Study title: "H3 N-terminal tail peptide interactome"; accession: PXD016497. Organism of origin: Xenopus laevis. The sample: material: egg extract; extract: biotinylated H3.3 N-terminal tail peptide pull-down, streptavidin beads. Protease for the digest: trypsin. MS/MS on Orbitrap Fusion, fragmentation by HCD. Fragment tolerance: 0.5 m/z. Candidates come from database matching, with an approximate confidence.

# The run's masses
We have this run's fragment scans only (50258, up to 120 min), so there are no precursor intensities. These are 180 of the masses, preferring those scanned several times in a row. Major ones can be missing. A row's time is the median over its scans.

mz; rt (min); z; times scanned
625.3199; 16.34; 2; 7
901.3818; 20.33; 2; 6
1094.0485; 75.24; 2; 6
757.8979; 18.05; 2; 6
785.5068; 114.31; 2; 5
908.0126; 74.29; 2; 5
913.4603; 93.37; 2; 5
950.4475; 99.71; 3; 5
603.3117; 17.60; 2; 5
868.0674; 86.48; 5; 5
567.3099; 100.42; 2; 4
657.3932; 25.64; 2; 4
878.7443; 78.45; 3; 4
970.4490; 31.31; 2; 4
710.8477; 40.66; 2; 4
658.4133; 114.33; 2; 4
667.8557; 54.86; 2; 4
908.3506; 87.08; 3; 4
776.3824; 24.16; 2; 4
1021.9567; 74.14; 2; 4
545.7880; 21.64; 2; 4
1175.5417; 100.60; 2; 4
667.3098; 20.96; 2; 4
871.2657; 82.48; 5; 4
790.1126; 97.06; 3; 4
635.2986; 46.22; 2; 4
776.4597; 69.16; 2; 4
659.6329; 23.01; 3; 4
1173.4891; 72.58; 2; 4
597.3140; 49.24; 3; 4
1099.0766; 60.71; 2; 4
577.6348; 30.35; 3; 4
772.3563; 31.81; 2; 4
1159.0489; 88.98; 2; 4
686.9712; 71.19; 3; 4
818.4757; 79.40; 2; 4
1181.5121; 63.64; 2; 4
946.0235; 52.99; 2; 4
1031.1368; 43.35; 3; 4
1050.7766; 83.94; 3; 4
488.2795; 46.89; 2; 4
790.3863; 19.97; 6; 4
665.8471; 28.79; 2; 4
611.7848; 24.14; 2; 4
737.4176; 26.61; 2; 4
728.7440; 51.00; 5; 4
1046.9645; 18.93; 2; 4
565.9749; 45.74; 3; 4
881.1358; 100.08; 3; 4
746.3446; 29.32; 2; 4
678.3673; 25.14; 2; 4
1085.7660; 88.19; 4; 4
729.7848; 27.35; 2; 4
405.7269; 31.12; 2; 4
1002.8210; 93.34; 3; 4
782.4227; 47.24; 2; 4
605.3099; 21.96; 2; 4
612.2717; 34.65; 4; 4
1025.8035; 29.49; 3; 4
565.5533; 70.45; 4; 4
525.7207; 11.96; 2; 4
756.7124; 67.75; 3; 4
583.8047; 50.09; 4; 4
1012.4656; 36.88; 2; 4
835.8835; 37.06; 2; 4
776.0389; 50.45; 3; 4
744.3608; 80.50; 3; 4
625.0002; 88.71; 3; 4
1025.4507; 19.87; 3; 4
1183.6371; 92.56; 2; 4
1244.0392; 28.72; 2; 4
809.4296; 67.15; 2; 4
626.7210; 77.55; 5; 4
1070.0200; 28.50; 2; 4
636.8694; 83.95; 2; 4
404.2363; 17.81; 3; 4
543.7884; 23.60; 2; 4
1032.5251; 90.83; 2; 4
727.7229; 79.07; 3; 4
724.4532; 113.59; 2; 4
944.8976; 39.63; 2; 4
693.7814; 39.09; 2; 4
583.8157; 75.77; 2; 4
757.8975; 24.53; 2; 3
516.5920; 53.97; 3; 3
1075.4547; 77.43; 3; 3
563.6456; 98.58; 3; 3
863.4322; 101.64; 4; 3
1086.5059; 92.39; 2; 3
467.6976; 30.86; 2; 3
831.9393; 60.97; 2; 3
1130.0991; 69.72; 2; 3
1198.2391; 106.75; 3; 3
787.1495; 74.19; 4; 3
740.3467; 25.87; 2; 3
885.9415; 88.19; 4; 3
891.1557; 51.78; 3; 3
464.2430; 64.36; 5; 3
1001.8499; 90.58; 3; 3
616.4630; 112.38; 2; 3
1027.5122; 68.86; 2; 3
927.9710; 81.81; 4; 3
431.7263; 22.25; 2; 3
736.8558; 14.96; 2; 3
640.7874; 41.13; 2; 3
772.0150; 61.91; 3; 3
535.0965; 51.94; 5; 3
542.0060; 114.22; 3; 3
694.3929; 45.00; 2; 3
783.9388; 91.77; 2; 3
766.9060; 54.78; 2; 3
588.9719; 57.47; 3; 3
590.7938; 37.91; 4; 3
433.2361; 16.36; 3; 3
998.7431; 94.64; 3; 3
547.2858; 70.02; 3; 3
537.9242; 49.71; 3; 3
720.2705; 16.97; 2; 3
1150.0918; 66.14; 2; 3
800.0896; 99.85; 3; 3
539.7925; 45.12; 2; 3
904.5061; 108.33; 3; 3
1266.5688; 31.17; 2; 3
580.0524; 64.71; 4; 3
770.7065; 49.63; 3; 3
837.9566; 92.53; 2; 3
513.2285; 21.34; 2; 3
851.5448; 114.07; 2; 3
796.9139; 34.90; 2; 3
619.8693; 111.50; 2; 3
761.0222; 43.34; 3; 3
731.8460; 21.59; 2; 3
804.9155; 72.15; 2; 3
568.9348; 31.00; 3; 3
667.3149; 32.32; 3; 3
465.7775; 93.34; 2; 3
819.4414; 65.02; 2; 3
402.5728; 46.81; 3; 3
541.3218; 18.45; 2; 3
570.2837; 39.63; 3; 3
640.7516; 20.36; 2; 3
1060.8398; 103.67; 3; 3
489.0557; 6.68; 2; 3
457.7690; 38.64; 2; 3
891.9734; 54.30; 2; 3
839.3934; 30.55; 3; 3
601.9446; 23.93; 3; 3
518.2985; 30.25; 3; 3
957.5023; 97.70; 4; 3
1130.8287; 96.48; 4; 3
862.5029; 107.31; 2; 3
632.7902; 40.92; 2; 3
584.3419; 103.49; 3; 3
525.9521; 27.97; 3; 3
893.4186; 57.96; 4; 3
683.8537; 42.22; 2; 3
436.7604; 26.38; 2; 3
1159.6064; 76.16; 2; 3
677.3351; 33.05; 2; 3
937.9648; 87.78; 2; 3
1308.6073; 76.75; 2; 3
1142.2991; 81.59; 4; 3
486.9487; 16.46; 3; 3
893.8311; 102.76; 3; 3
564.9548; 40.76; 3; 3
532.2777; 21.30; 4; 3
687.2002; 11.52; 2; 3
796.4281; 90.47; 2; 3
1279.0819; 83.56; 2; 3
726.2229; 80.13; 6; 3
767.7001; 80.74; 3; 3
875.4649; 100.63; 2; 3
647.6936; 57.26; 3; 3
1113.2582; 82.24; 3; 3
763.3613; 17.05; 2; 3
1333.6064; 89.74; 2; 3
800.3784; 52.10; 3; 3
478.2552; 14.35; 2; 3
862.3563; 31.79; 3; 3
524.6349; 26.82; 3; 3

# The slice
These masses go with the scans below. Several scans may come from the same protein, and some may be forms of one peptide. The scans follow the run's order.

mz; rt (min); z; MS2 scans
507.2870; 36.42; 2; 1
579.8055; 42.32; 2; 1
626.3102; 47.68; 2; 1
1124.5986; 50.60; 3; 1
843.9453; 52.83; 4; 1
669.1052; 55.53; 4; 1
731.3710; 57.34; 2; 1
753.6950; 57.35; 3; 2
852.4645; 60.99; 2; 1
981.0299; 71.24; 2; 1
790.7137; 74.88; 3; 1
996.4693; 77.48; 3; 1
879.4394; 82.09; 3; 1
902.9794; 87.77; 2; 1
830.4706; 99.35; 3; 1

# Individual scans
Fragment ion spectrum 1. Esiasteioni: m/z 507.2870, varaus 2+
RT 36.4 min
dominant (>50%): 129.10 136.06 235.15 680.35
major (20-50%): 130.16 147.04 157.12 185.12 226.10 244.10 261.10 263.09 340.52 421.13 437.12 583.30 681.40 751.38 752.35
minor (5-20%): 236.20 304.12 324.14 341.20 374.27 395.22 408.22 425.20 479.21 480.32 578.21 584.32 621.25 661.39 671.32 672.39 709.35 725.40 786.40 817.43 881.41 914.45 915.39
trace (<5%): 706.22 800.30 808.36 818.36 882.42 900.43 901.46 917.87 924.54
Suggested sequence: VYAPPELPK [99%]
From: G-patch domain-containing protein (gpatch1.L, A0A974D322)
Ion assignments: 147.04 -> y1 | 244.10 -> y2 | 583.30 -> y5 | 680.35 -> y6 | 340.52 -> y6++ | 751.38 -> y7 | 914.45 -> y8 | 263.09 -> b2 | 129.10 -> y1-H2O | 226.10 -> y2-H2O | 235.15 -> a2 | 136.06 -> immonium Y | 584.32 -> y5 isotope | 681.40 -> y6 isotope

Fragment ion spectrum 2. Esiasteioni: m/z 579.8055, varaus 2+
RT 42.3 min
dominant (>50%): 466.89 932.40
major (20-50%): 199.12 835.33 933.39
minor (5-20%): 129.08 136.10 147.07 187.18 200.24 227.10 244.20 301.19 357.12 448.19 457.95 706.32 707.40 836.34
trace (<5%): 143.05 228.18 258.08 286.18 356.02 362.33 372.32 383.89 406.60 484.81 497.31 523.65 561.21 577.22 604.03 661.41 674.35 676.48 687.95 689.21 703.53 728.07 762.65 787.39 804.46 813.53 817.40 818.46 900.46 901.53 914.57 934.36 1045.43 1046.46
Suggested sequence: ILPEEEFGPK [99%]
From: G-patch domain-containing protein (gpatch1.L, A0A974D322)
Ion assignments: 147.07 -> y1 | 244.20 -> y2 | 301.19 -> y3 | 448.19 -> y4 | 577.22 -> y5 | 706.32 -> y6 | 835.33 -> y7 | 932.40 -> y8 | 466.89 -> y8++ | 1045.43 -> y9 | 227.10 -> b2 | 129.08 -> y1-H2O | 689.21 -> y6-NH3 | 817.40 -> y7-H2O | 457.95 -> y8-H2O++ | 199.12 -> a2 | 707.40 -> y6 isotope | 836.34 -> y7 isotope | 933.39 -> y8 isotope

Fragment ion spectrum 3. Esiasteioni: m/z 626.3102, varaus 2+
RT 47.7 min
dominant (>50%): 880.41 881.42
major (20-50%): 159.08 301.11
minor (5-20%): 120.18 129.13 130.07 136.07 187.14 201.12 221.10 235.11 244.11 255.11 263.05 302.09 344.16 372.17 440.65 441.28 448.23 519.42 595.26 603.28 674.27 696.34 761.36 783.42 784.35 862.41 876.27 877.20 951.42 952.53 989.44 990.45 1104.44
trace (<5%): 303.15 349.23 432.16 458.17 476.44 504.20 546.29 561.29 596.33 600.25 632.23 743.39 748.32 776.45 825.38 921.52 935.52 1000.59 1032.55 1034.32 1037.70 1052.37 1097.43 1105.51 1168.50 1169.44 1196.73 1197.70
Suggested sequence: GGWAPSTFVSSR [99%]
From: G-patch domain-containing protein (gpatch1.L, A0A974D322)
Ion assignments: 349.23 -> y3 | 448.23 -> y4 | 595.26 -> y5 | 696.34 -> y6 | 783.42 -> y7 | 880.41 -> y8 | 440.65 -> y8++ | 951.42 -> y9 | 476.44 -> y9++ | 301.11 -> b3 | 372.17 -> b4 | 990.45 -> b10 | 244.11 -> y2-H2O | 862.41 -> y8-H2O | 344.16 -> a4 | 441.28 -> a5 | 120.18 -> immonium F | 159.08 -> immonium W | 596.33 -> y5 isotope | 784.35 -> y7 isotope | 881.42 -> y8 isotope | 952.53 -> y9 isotope

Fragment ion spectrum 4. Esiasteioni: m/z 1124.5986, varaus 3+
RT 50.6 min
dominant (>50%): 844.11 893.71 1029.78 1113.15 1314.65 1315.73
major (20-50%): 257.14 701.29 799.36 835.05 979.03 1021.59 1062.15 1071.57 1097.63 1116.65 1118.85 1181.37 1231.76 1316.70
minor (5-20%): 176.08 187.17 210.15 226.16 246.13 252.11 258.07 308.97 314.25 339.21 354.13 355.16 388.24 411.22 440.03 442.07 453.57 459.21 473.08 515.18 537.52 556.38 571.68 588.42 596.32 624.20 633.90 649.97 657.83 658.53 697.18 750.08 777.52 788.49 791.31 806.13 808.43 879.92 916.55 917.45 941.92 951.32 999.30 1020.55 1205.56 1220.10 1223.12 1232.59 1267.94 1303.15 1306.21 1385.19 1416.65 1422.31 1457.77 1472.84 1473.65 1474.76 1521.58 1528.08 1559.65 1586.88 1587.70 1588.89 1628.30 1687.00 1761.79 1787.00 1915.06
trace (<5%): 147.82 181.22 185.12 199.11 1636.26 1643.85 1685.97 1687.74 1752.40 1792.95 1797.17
Suggested sequence: KKPTPIQLNPNPEGTAVNGTPTAETNLEALQK [99%]
From: Dual specificity mitogen-activated protein kinase kinase 1 (map2k1, Q05116)
Ion assignments: 388.24 -> y3 | 459.21 -> y4 | 588.42 -> y5 | 701.29 -> y6 | 916.55 -> y8 | 1116.65 -> y10 | 1314.65 -> y12 | 657.83 -> y12++ | 1472.84 -> y14 | 1586.88 -> y15 | 1685.97 -> y16 | 1915.06 -> y19 | 257.14 -> b2 | 354.13 -> b3 | 1020.55 -> b9 | 1231.76 -> b11 | 1457.77 -> b13 | 808.43 -> b15++ | 844.11 -> b16++ | 893.71 -> b17++ | 596.32 -> b17+++ | 979.03 -> b19++ | 1029.78 -> b20++ | 1062.15 -> y21-H2O++ | 835.05 -> b16-H2O++ or y16-NH3++ | 1118.85 -> prec-H2O+++ | 1232.59 -> b11 isotope

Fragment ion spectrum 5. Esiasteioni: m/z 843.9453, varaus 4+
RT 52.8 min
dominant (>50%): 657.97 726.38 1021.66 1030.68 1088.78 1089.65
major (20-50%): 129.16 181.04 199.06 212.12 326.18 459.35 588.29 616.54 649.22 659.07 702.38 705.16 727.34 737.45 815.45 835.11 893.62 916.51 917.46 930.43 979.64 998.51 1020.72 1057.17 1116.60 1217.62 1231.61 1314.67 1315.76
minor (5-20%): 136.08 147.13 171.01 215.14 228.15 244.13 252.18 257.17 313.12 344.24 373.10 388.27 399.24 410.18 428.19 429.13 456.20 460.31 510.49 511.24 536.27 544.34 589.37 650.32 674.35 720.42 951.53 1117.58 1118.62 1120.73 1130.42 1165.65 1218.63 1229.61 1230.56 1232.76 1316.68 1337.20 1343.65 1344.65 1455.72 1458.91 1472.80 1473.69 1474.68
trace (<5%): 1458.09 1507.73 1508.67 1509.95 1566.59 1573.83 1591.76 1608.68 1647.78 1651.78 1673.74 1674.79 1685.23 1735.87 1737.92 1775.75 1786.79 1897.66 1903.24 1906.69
Suggested sequence: KKPTPIQLN[Deamidated]PNPEGTAVNGTPTAETNLEALQK [40%]; else KKPTPIQ[Deamidated]LNPNPEGTAVNGTPTAETNLEALQK [15%]; else KKPTPIQLNPNPEGTAVN[Deamidated]GTPTAETNLEALQK [10%]; else other [35%]
The doubt is over which residue is modified.
From: Dual specificity mitogen-activated protein kinase kinase 1 (map2k1, Q05116), if the peptide is right
Ion assignments (best match): 147.13 -> y1 | 388.27 -> y3 | 459.35 -> y4 | 588.29 -> y5 | 815.45 -> y7 | 916.51 -> y8 | 1116.60 -> y10 | 1217.62 -> y11 | 1314.67 -> y12 | 657.97 -> y12++ | 1472.80 -> y14 | 257.17 -> b2 | 228.15 -> b4++ | 1021.66 -> b9 | 1458.91 -> b13 | 979.64 -> b19++ | 1229.61 -> b24++ | 1458.09 -> b28++ | 1455.72 -> y14-NH3 | 326.18 -> a3 | 129.16 -> b2++ or y1-H2O | 589.37 -> y5 isotope | 917.46 -> y8 isotope | 1117.58 -> y10 isotope | 1218.63 -> y11 isotope | 1315.76 -> y12 isotope

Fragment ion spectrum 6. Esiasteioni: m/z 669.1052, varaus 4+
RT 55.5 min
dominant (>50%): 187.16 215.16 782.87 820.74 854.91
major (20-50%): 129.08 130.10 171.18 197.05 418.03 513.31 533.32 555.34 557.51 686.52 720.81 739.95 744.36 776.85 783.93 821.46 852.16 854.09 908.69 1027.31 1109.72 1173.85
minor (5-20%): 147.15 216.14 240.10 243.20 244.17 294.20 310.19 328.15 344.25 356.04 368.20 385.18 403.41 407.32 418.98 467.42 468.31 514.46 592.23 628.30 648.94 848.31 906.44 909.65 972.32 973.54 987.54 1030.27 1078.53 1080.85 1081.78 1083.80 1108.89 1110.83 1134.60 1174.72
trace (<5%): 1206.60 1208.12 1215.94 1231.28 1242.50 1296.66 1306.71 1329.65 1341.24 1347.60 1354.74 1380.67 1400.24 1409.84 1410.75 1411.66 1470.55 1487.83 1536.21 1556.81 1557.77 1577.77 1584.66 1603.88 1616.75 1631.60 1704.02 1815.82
Suggested sequence: ITIEGTDKISEDEEKRPPIDLFK [99%]
From: G-patch domain-containing protein (gpatch1.L, A0A974D322)
Ion assignments: 147.15 -> y1 | 294.20 -> y2 | 407.32 -> y3 | 557.51 -> y9++ | 1242.50 -> y10 | 686.52 -> y11++ | 744.36 -> y12++ | 852.16 -> y14++ | 1815.82 -> y15 | 908.69 -> y15++ | 648.94 -> y16+++ | 1030.27 -> y17++ | 1080.85 -> y18++ | 720.81 -> y18+++ | 1108.89 -> y19++ | 739.95 -> y19+++ | 1173.85 -> y20++ | 782.87 -> y20+++ | 820.74 -> y21+++ | 854.09 -> y22+++ | 215.16 -> b2 | 328.15 -> b3 | 129.08 -> y1-H2O | 197.05 -> b2-H2O | 310.19 -> b3-H2O | 187.16 -> a2

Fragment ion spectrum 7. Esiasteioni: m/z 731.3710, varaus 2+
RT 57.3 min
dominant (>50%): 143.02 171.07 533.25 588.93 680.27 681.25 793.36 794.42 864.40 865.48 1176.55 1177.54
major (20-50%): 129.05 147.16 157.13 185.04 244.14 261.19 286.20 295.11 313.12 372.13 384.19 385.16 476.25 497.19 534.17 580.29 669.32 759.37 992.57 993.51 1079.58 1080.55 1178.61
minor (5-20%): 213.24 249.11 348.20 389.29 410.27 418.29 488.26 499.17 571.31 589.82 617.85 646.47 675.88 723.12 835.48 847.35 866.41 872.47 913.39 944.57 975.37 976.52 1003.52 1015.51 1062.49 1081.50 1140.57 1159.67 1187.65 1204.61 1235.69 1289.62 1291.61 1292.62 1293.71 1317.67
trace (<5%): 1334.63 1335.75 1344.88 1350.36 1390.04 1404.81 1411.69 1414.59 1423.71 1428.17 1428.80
Suggested sequence: GLDPSQALFGSQNK [99%]
From: G-patch domain-containing protein (gpatch1.L, A0A974D322)
Ion assignments: 147.16 -> y1 | 261.19 -> y2 | 389.29 -> y3 | 476.25 -> y4 | 533.25 -> y5 | 680.27 -> y6 | 793.36 -> y7 | 864.40 -> y8 | 992.57 -> y9 | 1079.58 -> y10 | 1176.55 -> y11 | 588.93 -> y11++ | 1291.61 -> y12 | 646.47 -> y12++ | 1404.81 -> y13 | 171.07 -> b2 | 286.20 -> b3 | 669.32 -> b7 | 129.05 -> y1-H2O | 244.14 -> y2-NH3 | 372.13 -> y3-NH3 | 1062.49 -> y10-NH3 | 580.29 -> b6-H2O | 143.02 -> a2 | 534.17 -> y5 isotope | 681.25 -> y6 isotope | 794.42 -> y7 isotope | 865.48 -> y8 isotope | 1177.54 -> y11 isotope

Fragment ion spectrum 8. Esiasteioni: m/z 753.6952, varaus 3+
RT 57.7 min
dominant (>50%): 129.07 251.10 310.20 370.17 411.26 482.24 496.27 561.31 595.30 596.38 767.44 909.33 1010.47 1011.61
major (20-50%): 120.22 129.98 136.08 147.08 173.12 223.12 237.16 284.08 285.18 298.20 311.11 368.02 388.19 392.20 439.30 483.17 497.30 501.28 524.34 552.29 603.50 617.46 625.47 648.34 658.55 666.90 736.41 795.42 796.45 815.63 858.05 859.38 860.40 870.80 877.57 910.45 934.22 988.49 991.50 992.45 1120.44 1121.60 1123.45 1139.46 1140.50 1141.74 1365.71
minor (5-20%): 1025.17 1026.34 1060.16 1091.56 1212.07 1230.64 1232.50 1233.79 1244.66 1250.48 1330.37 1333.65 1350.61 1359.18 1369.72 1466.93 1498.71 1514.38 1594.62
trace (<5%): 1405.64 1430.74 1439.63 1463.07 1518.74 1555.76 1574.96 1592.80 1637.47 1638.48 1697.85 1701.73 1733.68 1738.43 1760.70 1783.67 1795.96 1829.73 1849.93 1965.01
Suggested sequence: HIHLFGDGNEETNSLLGDYK [99%]
From: G-patch domain-containing protein (gpatch1.L, A0A974D322)
Ion assignments: 147.08 -> y1 | 310.20 -> y2 | 482.24 -> y4 | 595.30 -> y5 | 298.20 -> y5++ | 795.42 -> y7 | 909.33 -> y8 | 1010.47 -> y9 | 1139.46 -> y10 | 1439.63 -> y13 | 251.10 -> b2 | 388.19 -> b3 | 501.28 -> b4 | 648.34 -> b5 | 877.57 -> b8 | 439.30 -> b8++ | 991.50 -> b9 | 496.27 -> b9++ | 1120.44 -> b10 | 625.47 -> b11++ | 1350.61 -> b12 | 129.07 -> y1-H2O | 1594.62 -> y15-NH3 | 870.80 -> y16-H2O++ | 370.17 -> b3-H2O | 859.38 -> b8-H2O | 860.40 -> b8-NH3 | 1232.50 -> b11-NH3 | 666.90 -> b12-H2O++ | 767.44 -> b14-H2O++ | 223.12 -> a2 | 120.22 -> immonium F | 136.08 -> immonium Y | 483.17 -> y4 isotope | 1140.50 -> y10 isotope

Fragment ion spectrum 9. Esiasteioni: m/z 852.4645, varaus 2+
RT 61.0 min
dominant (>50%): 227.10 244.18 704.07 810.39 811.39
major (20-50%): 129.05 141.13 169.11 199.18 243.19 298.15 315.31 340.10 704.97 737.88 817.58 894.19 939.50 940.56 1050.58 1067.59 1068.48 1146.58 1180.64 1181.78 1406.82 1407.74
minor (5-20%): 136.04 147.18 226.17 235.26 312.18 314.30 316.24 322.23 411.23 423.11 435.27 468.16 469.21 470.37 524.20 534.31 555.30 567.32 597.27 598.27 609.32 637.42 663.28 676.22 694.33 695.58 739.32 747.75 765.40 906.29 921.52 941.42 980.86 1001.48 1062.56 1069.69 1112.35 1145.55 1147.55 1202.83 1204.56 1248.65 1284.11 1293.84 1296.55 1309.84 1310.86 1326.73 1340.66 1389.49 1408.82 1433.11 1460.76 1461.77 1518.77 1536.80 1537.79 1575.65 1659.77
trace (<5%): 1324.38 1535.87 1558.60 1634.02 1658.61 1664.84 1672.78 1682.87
Suggested sequence: APEPEIQEPVLSVAPK [99%]
From: G-patch domain-containing protein (gpatch1.L, A0A974D322)
Ion assignments: 147.18 -> y1 | 244.18 -> y2 | 315.31 -> y3 | 810.39 -> y8 | 939.50 -> y9 | 1067.59 -> y10 | 534.31 -> y10++ | 1180.64 -> y11 | 1309.84 -> y12 | 1406.82 -> y13 | 704.07 -> y13++ | 1535.87 -> y14 | 169.11 -> b2 | 298.15 -> b3 | 524.20 -> b5 | 637.42 -> b6 | 765.40 -> b7 | 1460.76 -> b14 | 129.05 -> y1-H2O | 226.17 -> y2-H2O | 227.10 -> y2-NH3 | 597.27 -> y6-NH3 | 921.52 -> y9-H2O | 1050.58 -> y10-NH3 | 1518.77 -> y14-NH3 | 141.13 -> a2 | 609.32 -> a6 | 1062.56 -> a10 | 1181.78 -> y11 isotope | 1310.86 -> y12 isotope | 1407.74 -> y13 isotope | 1461.77 -> b14 isotope

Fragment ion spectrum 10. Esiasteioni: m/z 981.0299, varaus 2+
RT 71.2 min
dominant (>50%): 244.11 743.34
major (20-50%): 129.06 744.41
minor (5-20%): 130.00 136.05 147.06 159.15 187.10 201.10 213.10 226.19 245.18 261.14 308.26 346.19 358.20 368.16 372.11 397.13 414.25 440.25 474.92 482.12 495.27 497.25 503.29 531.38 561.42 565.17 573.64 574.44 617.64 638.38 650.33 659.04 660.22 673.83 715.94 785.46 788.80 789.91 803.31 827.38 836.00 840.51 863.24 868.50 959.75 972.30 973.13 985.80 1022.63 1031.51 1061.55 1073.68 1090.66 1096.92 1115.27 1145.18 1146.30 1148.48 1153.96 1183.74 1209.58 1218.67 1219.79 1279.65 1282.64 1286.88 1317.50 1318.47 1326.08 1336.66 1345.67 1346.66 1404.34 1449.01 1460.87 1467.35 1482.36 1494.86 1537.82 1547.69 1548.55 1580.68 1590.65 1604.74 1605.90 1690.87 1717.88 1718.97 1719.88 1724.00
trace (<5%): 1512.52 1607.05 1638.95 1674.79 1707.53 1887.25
Suggested sequence: RFNIPDPYSGSTLVGLPK [99%]
From: G-patch domain-containing protein (gpatch1.L, A0A974D322)
Ion assignments: 147.06 -> y1 | 244.11 -> y2 | 414.25 -> y4 | 561.42 -> y11++ | 1218.67 -> y12 | 531.38 -> b4 | 743.34 -> b6 | 840.51 -> b7 | 574.44 -> b10++ | 1547.69 -> b14 | 1604.74 -> b15 | 1717.88 -> b16 | 226.19 -> y2-H2O | 397.13 -> y4-NH3 | 495.27 -> y5-H2O | 1317.50 -> b12-H2O | 129.06 -> a1 | 503.29 -> a4 | 715.94 -> y14++ or b13-H2O++ | 972.30 -> prec-H2O++ | 136.05 -> immonium Y | 744.41 -> b6 isotope | 1219.79 -> y12 isotope | 1318.47 -> b12-H2O isotope | 1548.55 -> b14 isotope | 1605.90 -> b15 isotope | 1718.97 -> b16 isotope

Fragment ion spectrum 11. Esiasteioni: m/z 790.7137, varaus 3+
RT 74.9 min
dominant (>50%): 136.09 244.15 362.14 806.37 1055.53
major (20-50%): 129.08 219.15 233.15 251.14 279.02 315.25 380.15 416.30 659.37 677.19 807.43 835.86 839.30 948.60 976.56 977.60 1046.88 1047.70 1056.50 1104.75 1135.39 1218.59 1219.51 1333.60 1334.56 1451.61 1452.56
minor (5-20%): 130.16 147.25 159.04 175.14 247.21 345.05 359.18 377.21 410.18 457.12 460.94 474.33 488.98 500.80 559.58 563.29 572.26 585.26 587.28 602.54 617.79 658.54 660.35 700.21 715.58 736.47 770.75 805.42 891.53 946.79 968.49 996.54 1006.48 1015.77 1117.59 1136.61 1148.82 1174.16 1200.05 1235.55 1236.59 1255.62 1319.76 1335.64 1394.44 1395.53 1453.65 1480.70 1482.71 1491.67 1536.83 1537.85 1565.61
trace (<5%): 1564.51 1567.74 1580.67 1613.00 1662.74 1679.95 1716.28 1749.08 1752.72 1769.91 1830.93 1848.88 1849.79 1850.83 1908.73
Suggested sequence: YDTVLREEESGDGLFGWTAPK [99%]
From: G-patch domain-containing protein (gpatch1.L, A0A974D322)
Ion assignments: 244.15 -> y2 | 315.25 -> y3 | 416.30 -> y4 | 659.37 -> y6 | 806.37 -> y7 | 976.56 -> y9 | 488.98 -> y9++ | 1235.55 -> y12 | 946.79 -> y17++ | 1046.88 -> y19++ | 736.47 -> y20+++ | 279.02 -> b2 | 380.15 -> b3 | 1006.48 -> b8 | 1135.39 -> b9 | 1394.44 -> b12 | 1451.61 -> b13 | 129.08 -> y1-H2O | 585.26 -> y5-NH3 | 1218.59 -> y12-NH3 | 362.14 -> b3-H2O | 1117.59 -> b9-H2O | 251.14 -> a2 | 136.09 -> immonium Y | 159.04 -> immonium W | 660.35 -> y6 isotope | 1219.51 -> y12-NH3 isotope | 1236.59 -> y12 isotope | 1452.56 -> b13 isotope

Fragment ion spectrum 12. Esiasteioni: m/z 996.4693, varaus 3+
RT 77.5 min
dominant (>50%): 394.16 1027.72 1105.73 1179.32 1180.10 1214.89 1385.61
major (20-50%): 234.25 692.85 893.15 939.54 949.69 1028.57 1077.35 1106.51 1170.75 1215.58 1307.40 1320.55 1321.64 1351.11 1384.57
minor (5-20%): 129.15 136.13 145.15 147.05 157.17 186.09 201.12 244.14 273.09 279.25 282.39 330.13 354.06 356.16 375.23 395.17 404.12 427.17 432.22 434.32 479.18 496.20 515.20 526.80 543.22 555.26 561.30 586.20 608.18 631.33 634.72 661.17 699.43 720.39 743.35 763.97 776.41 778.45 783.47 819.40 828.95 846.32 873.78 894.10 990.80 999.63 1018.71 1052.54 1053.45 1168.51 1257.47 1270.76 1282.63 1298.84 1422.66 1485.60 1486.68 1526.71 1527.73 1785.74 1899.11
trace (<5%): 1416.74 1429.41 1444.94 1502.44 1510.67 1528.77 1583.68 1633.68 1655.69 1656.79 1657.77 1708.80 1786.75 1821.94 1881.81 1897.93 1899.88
Suggested sequence: VGMSGQAFGVGVLEEEDDDIYGRESLSK [99%]
From: G-patch domain-containing protein (gpatch1.L, A0A974D322)
Ion assignments: 147.05 -> y1 | 234.25 -> y2 | 434.32 -> y4 | 282.39 -> y5++ | 776.41 -> y7 | 939.54 -> y8 | 1052.54 -> y9 | 526.80 -> y9++ | 1282.63 -> y11 | 699.43 -> y12++ | 1526.71 -> y13 | 763.97 -> y13++ | 1655.69 -> y14 | 893.15 -> y15++ | 1897.93 -> y16 | 949.69 -> y16++ | 1027.72 -> y18++ | 1077.35 -> y19++ | 1105.73 -> y20++ | 1179.32 -> y21++ | 1214.89 -> y22++ | 1307.40 -> y24++ | 1351.11 -> y25++ | 1444.94 -> y27++ | 157.17 -> b2 | 375.23 -> b4 | 432.22 -> b5 | 631.33 -> b7 | 778.45 -> b8 | 330.13 -> y3-NH3 | 819.40 -> y14-H2O++ | 1018.71 -> y18-H2O++ | 543.22 -> b6-NH3 | 404.12 -> a5 | 129.15 -> a2 or y1-H2O | 136.13 -> immonium Y | 1527.73 -> y13 isotope | 1656.79 -> y14 isotope | 1899.11 -> y16 isotope

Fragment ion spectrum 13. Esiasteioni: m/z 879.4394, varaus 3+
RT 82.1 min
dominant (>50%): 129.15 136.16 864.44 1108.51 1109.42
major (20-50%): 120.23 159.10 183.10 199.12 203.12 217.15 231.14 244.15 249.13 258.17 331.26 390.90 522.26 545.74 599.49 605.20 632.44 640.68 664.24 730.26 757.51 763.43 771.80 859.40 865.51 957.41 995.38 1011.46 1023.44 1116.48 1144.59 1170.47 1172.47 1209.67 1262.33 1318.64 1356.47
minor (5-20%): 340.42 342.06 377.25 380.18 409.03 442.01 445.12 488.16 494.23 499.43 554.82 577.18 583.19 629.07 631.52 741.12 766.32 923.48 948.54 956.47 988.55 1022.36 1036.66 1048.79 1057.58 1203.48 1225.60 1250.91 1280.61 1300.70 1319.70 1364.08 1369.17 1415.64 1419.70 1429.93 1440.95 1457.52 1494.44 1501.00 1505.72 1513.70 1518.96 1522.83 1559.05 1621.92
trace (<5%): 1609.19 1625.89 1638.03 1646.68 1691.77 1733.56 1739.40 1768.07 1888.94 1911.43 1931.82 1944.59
Suggested sequence: LPPTLPSSASGGNTFTPFTVSDESVK [99%]
From: G-patch domain-containing protein (gpatch1.L, A0A974D322)
Ion assignments: 577.18 -> y5 | 664.24 -> y6 | 763.43 -> y7 | 1011.46 -> y9 | 1108.51 -> y10 | 554.82 -> y10++ | 1209.67 -> y11 | 1262.33 -> y25++ | 522.26 -> b5 | 1280.61 -> b14 | 640.68 -> b14++ | 1625.89 -> b17 | 129.15 -> y1-H2O | 183.10 -> a2 | 923.48 -> a10 | 864.44 -> y8 or b9 | 1109.42 -> y10 isotope

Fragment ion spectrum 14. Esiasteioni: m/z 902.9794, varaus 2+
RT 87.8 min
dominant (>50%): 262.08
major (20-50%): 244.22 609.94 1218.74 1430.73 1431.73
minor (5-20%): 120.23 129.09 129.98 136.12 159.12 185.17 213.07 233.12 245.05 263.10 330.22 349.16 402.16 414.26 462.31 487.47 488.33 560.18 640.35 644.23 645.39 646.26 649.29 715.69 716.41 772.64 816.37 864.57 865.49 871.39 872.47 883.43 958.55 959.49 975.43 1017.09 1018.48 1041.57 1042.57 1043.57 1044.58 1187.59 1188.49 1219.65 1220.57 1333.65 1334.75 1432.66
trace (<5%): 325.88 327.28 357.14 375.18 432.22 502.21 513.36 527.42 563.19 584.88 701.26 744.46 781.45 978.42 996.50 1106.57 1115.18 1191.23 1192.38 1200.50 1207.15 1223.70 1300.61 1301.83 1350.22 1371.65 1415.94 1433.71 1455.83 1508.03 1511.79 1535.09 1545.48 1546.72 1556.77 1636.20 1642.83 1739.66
Compared with scan 10, the neutral mass is about 156.10 Da lighter. Recurring here: scan 10's y2, y4 and y12. Moved by the same mass: scan 10's b4 to 375.18 (b3 here).
Suggested sequence: FNIPDPYSGSTLVGLPK [99%]
From: G-patch domain-containing protein (gpatch1.L, A0A974D322)
Ion assignments: 244.22 -> y2 | 414.26 -> y4 | 513.36 -> y5 | 871.39 -> y9 | 958.55 -> y10 | 1218.74 -> y12 | 609.94 -> y12++ | 1333.65 -> y13 | 1430.73 -> y14 | 715.69 -> y14++ | 262.08 -> b2 | 375.18 -> b3 | 129.09 -> y1-H2O | 1431.73 -> b14-NH3 | 136.12 -> immonium Y | 959.49 -> y10 isotope | 1219.65 -> y12 isotope | 1334.75 -> y13 isotope | 1432.66 -> b14-NH3 isotope

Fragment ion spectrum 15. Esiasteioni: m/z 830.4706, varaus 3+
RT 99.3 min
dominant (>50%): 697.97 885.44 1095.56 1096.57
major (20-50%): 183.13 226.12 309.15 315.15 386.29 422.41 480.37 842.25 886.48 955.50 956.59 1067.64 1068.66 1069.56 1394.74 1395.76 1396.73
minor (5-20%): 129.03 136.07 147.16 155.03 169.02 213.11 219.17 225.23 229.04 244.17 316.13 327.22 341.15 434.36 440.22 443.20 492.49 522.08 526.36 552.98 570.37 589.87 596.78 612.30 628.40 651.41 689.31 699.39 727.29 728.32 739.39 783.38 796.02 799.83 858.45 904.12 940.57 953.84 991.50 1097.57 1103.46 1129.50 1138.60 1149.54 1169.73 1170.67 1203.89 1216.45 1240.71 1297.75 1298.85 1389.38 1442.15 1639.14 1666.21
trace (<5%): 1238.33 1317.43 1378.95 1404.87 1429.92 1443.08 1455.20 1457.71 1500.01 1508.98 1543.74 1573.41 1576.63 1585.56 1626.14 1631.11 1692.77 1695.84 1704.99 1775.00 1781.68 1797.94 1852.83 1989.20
Suggested sequence: ARELASVSAPIPGATILDDLIAPAK [98%]
From: G-patch domain-containing protein (gpatch1.L, A0A974D322)
Ion assignments: 147.16 -> y1 | 315.15 -> y3 | 386.29 -> y4 | 612.30 -> y6 | 955.50 -> y9 | 1068.66 -> y10 | 1169.73 -> y11 | 1240.71 -> y12 | 1297.75 -> y13 | 1394.74 -> y14 | 697.97 -> y14++ | 628.40 -> b6 | 885.44 -> b9 | 443.20 -> b9++ | 1095.56 -> b11 | 596.78 -> b12++ | 129.03 -> y1-H2O | 699.39 -> a7 | 689.31 -> y14-NH3++ or y14-H2O++ | 727.29 -> b7 or y7 | 886.48 -> b9 isotope | 1069.56 -> y10 isotope | 1298.85 -> y13 isotope

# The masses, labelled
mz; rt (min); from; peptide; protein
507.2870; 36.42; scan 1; VYAPPELPK; gpatch1.L
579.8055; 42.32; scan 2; ILPEEEFGPK; gpatch1.L
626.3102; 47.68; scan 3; GGWAPSTFVSSR; gpatch1.L
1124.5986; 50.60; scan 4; KKPTPIQLNPNPEGTAVNGTPTAETNLEALQK; map2k1
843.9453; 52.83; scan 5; KKPTPIQLN[Deamidated]PNPEGTAVNGTPTAETNLEALQK (only a guess); map2k1, if the peptide is right
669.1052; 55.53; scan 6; ITIEGTDKISEDEEKRPPIDLFK; gpatch1.L
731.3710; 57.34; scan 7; GLDPSQALFGSQNK; gpatch1.L
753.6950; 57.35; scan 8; HIHLFGDGNEETNSLLGDYK; gpatch1.L
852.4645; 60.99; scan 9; APEPEIQEPVLSVAPK; gpatch1.L
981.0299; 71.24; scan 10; RFNIPDPYSGSTLVGLPK; gpatch1.L
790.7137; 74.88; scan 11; YDTVLREEESGDGLFGWTAPK; gpatch1.L
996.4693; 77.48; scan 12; VGMSGQAFGVGVLEEEDDDIYGRESLSK; gpatch1.L
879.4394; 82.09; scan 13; LPPTLPSSASGGNTFTPFTVSDESVK; gpatch1.L
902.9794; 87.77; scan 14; FNIPDPYSGSTLVGLPK; gpatch1.L
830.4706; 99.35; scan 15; ARELASVSAPIPGATILDDLIAPAK; gpatch1.L

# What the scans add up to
- Scans 1, 2, 3, 6, 7, 8, 9, 10, 11, 12, 13, 14 and 15: 13 peptides of G-patch domain-containing protein (gpatch1.L, A0A974D322). These scans cover residues 69-80, 128-152, 240-273, 280-328, 362-370, 616-633, 715-737, 778-793 and 801-836 of its 917 residues.